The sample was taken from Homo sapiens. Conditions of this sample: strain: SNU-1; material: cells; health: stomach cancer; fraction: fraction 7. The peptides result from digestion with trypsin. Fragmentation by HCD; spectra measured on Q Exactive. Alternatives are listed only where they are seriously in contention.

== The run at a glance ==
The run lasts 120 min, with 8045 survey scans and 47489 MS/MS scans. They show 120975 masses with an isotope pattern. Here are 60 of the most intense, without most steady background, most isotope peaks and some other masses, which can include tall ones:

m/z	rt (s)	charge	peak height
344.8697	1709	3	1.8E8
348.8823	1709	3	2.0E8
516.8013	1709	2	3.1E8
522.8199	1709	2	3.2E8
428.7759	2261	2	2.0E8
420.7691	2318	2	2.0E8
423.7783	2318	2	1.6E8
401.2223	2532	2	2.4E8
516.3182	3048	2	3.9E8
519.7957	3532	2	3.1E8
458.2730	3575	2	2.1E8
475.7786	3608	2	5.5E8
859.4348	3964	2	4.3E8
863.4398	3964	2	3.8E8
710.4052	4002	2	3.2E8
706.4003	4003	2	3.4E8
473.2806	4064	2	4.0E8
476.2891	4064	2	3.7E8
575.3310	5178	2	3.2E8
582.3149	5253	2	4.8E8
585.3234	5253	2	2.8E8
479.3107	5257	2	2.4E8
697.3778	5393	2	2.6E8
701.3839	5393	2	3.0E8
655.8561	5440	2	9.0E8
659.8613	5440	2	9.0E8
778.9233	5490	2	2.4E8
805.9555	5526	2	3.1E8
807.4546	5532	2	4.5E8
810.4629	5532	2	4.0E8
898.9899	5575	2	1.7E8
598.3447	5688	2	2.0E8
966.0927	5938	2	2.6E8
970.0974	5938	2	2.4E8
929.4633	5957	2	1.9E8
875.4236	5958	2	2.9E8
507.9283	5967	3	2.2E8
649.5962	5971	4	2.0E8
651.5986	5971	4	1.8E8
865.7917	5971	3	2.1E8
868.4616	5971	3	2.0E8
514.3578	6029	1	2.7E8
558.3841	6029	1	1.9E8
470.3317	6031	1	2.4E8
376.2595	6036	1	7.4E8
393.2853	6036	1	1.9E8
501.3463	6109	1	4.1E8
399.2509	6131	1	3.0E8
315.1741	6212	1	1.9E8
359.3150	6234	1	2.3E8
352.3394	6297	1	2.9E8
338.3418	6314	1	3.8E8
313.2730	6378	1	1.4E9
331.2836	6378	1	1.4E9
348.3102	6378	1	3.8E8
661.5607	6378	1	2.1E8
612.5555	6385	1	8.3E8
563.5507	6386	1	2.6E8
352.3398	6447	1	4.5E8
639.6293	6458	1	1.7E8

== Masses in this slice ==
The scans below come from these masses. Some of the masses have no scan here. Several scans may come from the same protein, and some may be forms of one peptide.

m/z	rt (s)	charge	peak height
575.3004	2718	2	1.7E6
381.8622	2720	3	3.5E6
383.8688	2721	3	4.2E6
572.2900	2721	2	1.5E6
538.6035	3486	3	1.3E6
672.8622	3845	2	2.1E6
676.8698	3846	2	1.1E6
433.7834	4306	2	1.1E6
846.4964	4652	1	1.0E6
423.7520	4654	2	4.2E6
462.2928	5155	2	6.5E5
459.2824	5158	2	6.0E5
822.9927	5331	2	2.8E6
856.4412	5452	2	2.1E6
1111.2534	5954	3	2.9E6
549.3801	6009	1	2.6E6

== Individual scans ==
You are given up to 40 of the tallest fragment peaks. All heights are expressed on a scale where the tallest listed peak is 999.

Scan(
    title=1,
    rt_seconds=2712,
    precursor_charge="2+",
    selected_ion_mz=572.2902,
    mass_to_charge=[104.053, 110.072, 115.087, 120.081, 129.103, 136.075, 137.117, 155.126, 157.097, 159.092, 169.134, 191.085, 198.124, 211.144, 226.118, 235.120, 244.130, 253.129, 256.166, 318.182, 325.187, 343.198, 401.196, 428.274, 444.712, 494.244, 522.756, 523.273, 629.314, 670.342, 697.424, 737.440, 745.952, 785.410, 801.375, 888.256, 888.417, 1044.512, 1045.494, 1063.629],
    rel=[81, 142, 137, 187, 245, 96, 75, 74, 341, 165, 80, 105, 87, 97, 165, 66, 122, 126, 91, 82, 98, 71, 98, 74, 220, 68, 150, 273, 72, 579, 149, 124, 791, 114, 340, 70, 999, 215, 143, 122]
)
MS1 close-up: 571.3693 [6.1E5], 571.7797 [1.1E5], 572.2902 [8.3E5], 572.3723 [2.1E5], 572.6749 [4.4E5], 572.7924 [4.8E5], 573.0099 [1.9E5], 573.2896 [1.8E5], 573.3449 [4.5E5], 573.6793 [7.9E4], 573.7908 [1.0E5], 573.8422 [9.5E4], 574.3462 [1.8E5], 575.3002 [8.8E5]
Peptide call: VGVSMFNRPH
P(correct): 99%
Fragment annotation: y2 at 253.129 | y4 at 523.273 | y5 at 670.342 | y6 at 801.375 | y6 2+ at 401.196 | y7 at 888.417 | y7 2+ at 444.712 | y8 2+ at 494.244 | y9 at 1044.512 | y9 2+ at 522.756 | b2 at 157.097 | b3 at 256.166 | b4 at 343.198 | y2-H2O at 235.120 | b4-H2O at 325.187 | a2 at 129.103 | internal GVS-H2O at 226.118 | internal GVS at 244.130 | imm. M at 104.053 | imm. H at 110.072 | imm. F at 120.081

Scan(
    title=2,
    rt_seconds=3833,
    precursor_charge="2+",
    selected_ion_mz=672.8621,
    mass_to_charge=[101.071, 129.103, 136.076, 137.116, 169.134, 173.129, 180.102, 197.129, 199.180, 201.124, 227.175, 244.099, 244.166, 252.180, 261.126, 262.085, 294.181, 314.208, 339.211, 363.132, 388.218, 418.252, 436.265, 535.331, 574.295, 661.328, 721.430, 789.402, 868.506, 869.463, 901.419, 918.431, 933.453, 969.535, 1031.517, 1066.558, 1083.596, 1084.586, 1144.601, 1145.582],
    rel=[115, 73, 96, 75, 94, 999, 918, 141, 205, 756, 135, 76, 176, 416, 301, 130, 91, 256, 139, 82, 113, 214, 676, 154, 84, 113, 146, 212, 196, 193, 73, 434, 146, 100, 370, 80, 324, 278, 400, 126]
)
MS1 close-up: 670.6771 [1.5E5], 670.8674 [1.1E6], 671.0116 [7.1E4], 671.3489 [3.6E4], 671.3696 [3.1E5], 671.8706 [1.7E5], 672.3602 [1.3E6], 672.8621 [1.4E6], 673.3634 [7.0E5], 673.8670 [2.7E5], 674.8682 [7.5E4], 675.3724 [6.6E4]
Peptide call: TVIIEQSWGSPK
P(correct): 99%
Fragment annotation: y2 at 244.166 | y4 at 388.218 | y5 at 574.295 | y6 at 661.328 | y8 at 918.431 | y9 at 1031.517 | y10 at 1144.601 | b2 at 201.124 | b3 at 314.208 | y1-H2O at 129.103 | a2 at 173.129 | internal II-CO at 199.180 | internal II at 227.175 | imm. Q at 101.071

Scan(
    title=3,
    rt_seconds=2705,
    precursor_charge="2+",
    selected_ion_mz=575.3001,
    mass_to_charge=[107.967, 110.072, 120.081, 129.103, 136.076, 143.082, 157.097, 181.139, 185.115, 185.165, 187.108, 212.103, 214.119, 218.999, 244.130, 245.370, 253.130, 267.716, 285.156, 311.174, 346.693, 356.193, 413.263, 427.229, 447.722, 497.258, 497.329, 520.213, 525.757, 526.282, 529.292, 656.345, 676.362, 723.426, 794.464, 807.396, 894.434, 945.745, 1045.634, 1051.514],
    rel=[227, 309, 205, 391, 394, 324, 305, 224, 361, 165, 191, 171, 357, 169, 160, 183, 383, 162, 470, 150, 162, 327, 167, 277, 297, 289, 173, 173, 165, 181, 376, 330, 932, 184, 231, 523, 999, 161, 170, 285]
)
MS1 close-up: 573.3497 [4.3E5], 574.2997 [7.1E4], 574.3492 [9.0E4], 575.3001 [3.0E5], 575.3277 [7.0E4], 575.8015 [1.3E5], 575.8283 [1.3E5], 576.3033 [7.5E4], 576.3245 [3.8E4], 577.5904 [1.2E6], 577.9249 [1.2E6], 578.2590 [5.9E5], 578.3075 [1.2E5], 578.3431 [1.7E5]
Compared with scan 1, the neutral mass is about 6.02 Da heavier. Recurring here: scan 1's b2 and y2. Shifted by that mass, divided by the ion's charge: scan 1's y4 to 529.292, y5 to 676.362, y6 to 807.396, y7 to 894.434, y7 2+ to 447.722.
Peptide call: VGVSMFNR(+6)PH
P(correct): 99%
Fragment annotation: y2 at 253.130 | y4 at 529.292 | y5 at 676.362 | y6 at 807.396 | y7 at 894.434 | y7 2+ at 447.722 | y8 2+ at 497.258 | y9 2+ at 525.757 | b2 at 157.097 | a2 at 129.103 | internal VS at 187.108 | internal GVS at 244.130 | imm. H at 110.072 | imm. F at 120.081

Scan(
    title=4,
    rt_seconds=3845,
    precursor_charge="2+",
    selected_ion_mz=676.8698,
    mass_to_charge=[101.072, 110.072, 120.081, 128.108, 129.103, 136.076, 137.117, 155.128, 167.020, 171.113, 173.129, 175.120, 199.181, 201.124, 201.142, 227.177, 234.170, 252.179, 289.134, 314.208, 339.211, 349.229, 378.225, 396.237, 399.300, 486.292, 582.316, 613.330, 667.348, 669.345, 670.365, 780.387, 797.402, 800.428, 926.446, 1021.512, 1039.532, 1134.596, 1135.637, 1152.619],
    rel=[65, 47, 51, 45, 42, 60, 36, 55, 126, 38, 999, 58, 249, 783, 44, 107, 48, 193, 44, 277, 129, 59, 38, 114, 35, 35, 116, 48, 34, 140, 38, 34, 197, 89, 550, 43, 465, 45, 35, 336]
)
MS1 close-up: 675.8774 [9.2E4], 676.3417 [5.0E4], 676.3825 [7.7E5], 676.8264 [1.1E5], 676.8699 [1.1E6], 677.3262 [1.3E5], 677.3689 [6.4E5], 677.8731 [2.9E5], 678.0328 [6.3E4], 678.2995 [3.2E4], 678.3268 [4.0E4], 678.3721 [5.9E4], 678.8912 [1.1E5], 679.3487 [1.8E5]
Against scan 2, this peptide measures about 8.02 Da heavier. Shared peaks include that scan's b2 and b3. Shifted by that mass: scan 2's y2 to 252.179, y4 to 396.237, y5 to 582.316, y6 to 669.345, y8 to 926.446.
Peptide call: TVIIEQSWGSPK(+8)
P(correct): 99%
Fragment annotation: y1 at 155.128 | y2 at 252.179 | y3 at 339.211 | y4 at 396.237 | y5 at 582.316 | y6 at 669.345 | y7 at 797.402 | y8 at 926.446 | y9 at 1039.532 | y10 at 1152.619 | b2 at 201.124 | b3 at 314.208 | y1-H2O at 137.117 | y2-H2O at 234.170 | y4-H2O at 378.225 | y7-NH3 at 780.387 | y9-H2O at 1021.512 | y10-H2O at 1134.596 | a2 at 173.129 | internal II-CO at 199.181 | internal II at 227.177 | imm. Q at 101.072

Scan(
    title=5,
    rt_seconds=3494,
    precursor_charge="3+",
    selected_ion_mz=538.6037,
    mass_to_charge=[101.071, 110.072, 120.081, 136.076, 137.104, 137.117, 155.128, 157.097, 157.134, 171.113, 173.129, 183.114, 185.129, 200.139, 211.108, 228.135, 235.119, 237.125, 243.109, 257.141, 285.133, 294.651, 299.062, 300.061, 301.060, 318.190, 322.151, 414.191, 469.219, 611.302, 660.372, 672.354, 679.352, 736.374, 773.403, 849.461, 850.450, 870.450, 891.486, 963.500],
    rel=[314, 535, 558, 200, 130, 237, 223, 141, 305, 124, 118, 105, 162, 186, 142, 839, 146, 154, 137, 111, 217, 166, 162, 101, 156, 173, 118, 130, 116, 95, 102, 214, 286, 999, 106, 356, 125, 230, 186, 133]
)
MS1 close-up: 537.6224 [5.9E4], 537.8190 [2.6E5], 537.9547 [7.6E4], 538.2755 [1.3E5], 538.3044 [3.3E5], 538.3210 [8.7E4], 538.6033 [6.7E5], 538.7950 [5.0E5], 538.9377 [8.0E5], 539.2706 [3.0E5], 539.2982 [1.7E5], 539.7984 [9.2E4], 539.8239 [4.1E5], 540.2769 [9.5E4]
Peptide call: SPHFFQPTNQQFK(+8)
P(correct): 95%
Fragment annotation: y1 at 155.128 | y5 at 672.354 | y6 at 773.403 | y7 at 870.450 | b3 at 322.151 | b4 at 469.219 | y1-H2O at 137.117 | a2 at 157.097 | imm. Q at 101.071 | imm. H at 110.072 | imm. F at 120.081

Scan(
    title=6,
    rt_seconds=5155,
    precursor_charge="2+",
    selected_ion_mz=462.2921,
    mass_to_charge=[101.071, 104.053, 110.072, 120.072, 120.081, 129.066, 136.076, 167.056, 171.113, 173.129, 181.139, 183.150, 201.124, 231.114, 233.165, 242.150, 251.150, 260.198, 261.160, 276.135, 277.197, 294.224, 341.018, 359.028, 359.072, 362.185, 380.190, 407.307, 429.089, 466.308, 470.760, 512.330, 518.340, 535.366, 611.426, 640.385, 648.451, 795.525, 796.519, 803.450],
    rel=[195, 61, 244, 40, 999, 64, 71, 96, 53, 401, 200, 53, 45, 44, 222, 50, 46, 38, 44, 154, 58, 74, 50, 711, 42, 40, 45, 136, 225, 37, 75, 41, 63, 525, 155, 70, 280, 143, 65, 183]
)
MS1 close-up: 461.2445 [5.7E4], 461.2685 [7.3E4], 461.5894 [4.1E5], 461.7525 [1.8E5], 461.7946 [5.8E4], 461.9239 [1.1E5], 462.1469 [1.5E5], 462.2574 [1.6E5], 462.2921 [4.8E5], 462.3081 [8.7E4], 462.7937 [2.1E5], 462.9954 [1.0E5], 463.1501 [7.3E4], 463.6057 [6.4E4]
Peptide call: GAFIQLLR(+6)
P(correct): 99%
Fragment annotation: y1 at 181.139 | y2 at 294.224 | y3 at 407.307 | y4 at 535.366 | y5 at 648.451 | y6 at 795.525 | b2 at 129.066 | b3 at 276.135 | y2-NH3 at 277.197 | y4-NH3 at 518.340 | a2 at 101.071 | internal FI-CO at 233.165 | internal IQ at 242.150 | internal FI at 261.160 | imm. F at 120.081

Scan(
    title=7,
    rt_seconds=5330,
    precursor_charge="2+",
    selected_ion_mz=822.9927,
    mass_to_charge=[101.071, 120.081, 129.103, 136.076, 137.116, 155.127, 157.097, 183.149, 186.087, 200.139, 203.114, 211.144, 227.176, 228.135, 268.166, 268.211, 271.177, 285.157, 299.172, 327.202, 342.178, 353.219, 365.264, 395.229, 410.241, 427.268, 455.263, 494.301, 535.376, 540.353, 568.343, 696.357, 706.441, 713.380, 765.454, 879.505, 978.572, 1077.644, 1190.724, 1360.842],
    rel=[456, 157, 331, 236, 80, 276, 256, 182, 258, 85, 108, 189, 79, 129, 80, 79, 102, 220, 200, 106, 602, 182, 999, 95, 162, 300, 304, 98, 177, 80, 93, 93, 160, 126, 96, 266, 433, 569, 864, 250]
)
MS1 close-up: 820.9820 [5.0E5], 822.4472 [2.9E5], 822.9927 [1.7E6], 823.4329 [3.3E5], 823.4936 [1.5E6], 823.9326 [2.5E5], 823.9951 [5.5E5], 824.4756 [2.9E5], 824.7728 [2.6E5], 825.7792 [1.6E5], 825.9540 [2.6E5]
Peptide call: GVQGIIVVNTEGIPIK(+8)
P(correct): 99%
Fragment annotation: y1 at 155.127 | y2 at 268.211 | y3 at 365.264 | y5 at 535.376 | y7 at 765.454 | y8 at 879.505 | y9 at 978.572 | y10 at 1077.644 | y11 at 1190.724 | y13 at 1360.842 | b2 at 157.097 | b3 at 285.157 | b4 at 342.178 | b5 at 455.263 | b6 at 568.343 | y1-H2O at 137.116 | a2 at 129.103 | a5 at 427.268 | a6 at 540.353 | internal IP-CO at 183.149 | internal QG at 186.087 | internal VQ-CO at 200.139 | internal IP at 211.144 | internal II at 227.176 | internal VQ at 228.135 | internal GIP at 268.166 | internal QGI at 299.172 | imm. Q at 101.071

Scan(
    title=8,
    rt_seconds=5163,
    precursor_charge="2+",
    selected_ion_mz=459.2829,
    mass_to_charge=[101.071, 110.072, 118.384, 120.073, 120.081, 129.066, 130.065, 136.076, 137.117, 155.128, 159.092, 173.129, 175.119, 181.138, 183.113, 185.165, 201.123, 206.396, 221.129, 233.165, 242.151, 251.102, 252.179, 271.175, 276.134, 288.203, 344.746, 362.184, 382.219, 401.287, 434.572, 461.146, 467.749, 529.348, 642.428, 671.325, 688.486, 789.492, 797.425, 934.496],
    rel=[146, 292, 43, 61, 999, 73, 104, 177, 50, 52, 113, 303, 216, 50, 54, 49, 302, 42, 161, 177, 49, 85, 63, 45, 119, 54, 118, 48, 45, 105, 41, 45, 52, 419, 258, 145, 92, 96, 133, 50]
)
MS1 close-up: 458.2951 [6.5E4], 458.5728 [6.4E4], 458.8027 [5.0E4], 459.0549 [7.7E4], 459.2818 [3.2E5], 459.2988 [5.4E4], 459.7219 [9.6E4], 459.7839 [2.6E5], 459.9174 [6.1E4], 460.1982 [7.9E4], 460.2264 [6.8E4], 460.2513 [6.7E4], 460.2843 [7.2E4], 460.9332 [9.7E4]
Compared with scan 6, the neutral mass is about 6.02 Da lighter. Recurring here: that scan's b2 and b3. Shifted by that mass: scan 6's y1 to 175.119, y2 to 288.203, y3 to 401.287, y4 to 529.348, y5 to 642.428.
Peptide call: GAFIQLLR
P(correct): 90%
Fragment annotation: y1 at 175.119 | y2 at 288.203 | y3 at 401.287 | y4 at 529.348 | y5 at 642.428 | y6 at 789.492 | b2 at 129.066 | b3 at 276.134 | y2-NH3 at 271.175 | a2 at 101.071 | internal IQ at 242.151 | imm. F at 120.081

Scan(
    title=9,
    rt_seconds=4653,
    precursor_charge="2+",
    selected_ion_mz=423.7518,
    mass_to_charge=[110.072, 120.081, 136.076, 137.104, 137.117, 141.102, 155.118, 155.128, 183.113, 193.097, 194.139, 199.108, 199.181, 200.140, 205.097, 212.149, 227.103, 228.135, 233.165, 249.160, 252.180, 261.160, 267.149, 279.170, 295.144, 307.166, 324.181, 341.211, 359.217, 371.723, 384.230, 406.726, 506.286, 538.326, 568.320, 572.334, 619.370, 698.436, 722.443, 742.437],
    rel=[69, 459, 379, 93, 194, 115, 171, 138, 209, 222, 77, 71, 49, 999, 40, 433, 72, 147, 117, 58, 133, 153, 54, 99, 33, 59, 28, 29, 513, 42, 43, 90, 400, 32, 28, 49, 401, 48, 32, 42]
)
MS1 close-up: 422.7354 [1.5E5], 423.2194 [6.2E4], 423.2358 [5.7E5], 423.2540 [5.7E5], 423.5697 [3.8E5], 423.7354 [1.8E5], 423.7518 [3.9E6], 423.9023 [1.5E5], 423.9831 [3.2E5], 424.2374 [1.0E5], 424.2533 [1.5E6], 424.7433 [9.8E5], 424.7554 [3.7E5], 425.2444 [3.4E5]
Peptide call: NIIFFGK(+8)
P(correct): 99%
Fragment annotation: y1 at 155.128 | y2 at 212.149 | y3 at 359.217 | y4 at 506.286 | y5 at 619.370 | b2 at 228.135 | y1-H2O at 137.117 | y2-H2O at 194.139 | a2 at 200.140 | internal FG at 205.097 | internal IF-CO at 233.165 | internal IF at 261.160 | internal FF-CO at 267.149 | internal FF at 295.144 | imm. F at 120.081

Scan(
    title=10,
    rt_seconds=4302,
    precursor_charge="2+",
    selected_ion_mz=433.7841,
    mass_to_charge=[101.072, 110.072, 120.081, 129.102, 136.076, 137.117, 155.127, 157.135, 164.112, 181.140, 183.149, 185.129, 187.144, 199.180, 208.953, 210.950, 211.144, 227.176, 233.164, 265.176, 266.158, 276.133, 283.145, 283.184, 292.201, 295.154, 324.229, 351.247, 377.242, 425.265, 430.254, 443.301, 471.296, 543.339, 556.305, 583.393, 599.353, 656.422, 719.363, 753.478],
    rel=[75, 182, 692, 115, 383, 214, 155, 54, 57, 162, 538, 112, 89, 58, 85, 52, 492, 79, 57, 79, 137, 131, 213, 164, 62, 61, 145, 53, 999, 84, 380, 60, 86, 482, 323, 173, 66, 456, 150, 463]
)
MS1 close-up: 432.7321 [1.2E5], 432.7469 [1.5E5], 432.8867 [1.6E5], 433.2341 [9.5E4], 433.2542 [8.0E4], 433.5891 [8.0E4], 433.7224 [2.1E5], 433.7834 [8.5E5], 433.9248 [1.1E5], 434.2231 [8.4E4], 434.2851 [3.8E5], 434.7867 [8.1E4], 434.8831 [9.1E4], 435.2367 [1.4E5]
Peptide call: IPLIFQK(+8)
P(correct): 99%
Fragment annotation: y1 at 155.127 | y2 at 283.184 | y3 at 430.254 | y4 at 543.339 | y5 at 656.422 | y6 at 753.478 | y6 2+ at 377.242 | b2 at 211.144 | b3 at 324.229 | y1-H2O at 137.117 | y2-H2O at 265.176 | y2-NH3 at 266.158 | a2 at 183.149 | internal LI-CO at 199.180 | internal LI at 227.176 | internal FQ at 276.133 | internal PLIF at 471.296 | internal PLIFQ at 599.353 | imm. Q at 101.072 | imm. F at 120.081

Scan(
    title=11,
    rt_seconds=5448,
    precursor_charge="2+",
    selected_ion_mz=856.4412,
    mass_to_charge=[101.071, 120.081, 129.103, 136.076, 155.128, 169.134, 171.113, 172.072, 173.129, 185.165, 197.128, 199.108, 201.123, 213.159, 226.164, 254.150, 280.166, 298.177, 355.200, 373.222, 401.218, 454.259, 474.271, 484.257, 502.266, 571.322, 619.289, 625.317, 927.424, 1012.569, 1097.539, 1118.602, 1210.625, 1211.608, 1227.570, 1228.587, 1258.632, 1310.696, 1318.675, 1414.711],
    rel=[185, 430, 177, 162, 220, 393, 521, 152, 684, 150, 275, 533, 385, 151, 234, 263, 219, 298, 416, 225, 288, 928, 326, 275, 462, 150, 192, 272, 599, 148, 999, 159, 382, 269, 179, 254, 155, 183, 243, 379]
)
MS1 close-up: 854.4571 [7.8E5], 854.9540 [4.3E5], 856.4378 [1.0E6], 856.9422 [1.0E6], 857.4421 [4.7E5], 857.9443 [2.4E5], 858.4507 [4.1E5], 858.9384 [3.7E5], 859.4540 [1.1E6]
Peptide call: TPVGFIGLGNMGNPMAK(+8)
P(correct): 99%
Fragment annotation: y1 at 155.128 | y2 at 226.164 | y4 at 454.259 | y6 at 625.317 | y9 at 927.424 | y11 at 1097.539 | y12 at 1210.625 | y14 at 1414.711 | b2 at 199.108 | b3 at 298.177 | b4 at 355.200 | b5 at 502.266 | b13 at 1258.632 | b3-H2O at 280.166 | b5-H2O at 484.257 | a2 at 171.113 | a5 at 474.271 | internal PV-CO at 169.134 | internal GN at 172.072 | internal PV at 197.128 | internal PVG at 254.150 | internal PVGF at 401.218 | internal PVGFIG at 571.322 | imm. F at 120.081

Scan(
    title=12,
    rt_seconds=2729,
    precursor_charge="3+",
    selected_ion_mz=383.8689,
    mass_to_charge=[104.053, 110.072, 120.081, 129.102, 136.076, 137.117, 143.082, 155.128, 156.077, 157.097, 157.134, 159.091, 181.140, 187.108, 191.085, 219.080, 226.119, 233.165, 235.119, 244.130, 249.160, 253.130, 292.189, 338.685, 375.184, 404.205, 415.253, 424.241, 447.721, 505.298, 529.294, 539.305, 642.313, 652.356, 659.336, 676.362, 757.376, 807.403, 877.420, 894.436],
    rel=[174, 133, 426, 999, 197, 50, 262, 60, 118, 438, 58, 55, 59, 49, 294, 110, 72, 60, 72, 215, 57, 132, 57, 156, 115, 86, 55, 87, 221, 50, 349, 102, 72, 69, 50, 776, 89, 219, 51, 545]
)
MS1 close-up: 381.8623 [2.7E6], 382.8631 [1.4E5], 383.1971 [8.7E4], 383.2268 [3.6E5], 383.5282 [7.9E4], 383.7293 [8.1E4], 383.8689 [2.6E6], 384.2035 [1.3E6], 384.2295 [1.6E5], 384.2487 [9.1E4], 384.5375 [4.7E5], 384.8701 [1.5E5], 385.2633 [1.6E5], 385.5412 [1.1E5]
The same neutral mass as scan 3, at another charge and at about the same time. Recurring here: that scan's b2, y2, y4, y5, y6, y7 and y7 2+.
Peptide call: VGVSMFNR(+6)PH
P(correct): 99%
Fragment annotation: y1 at 156.077 | y2 at 253.130 | y3 at 415.253 | y4 at 529.294 | y5 at 676.362 | y5 2+ at 338.685 | y6 at 807.403 | y6 2+ at 404.205 | y7 at 894.436 | y7 2+ at 447.721 | b2 at 157.097 | y2-H2O at 235.119 | y5-NH3 at 659.336 | a2 at 129.102 | internal VS at 187.108 | internal SM-CO at 191.085 | internal SM at 219.080 | internal GVS-H2O at 226.119 | internal GVS at 244.130 | internal FNR(+6) at 424.241 | imm. M at 104.053 | imm. H at 110.072 | imm. F at 120.081

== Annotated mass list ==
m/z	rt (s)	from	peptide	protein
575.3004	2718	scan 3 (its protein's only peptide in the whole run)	VGVSMFNR(+6)PH	TMEM14C (rests on one peptide)
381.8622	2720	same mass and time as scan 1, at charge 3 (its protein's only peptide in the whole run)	VGVSMFNRPH	TMEM14C (rests on one peptide)
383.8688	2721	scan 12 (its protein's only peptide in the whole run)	VGVSMFNR(+6)PH	TMEM14C (rests on one peptide)
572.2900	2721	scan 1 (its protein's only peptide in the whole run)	VGVSMFNRPH	TMEM14C (rests on one peptide)
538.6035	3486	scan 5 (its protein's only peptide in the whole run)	SPHFFQPTNQQFK(+8)	THOC1 (rests on one peptide)
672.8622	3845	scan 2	TVIIEQSWGSPK	HSPD1
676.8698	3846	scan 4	TVIIEQSWGSPK(+8)	HSPD1
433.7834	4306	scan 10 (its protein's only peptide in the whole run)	IPLIFQK(+8)	ARHGAP18 (rests on one peptide)
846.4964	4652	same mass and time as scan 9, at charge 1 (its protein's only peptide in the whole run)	NIIFFGK(+8)	SERPINB5 (rests on one peptide)
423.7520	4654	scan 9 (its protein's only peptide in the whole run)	NIIFFGK(+8)	SERPINB5 (rests on one peptide)
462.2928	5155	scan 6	GAFIQLLR(+6)	GNL2
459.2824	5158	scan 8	GAFIQLLR	GNL2
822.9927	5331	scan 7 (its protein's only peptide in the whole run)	GVQGIIVVNTEGIPIK(+8)	DYNLRB1 (rests on one peptide)
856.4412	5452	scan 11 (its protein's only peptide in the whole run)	TPVGFIGLGNMGNPMAK(+8)	HIBADH (rests on one peptide)
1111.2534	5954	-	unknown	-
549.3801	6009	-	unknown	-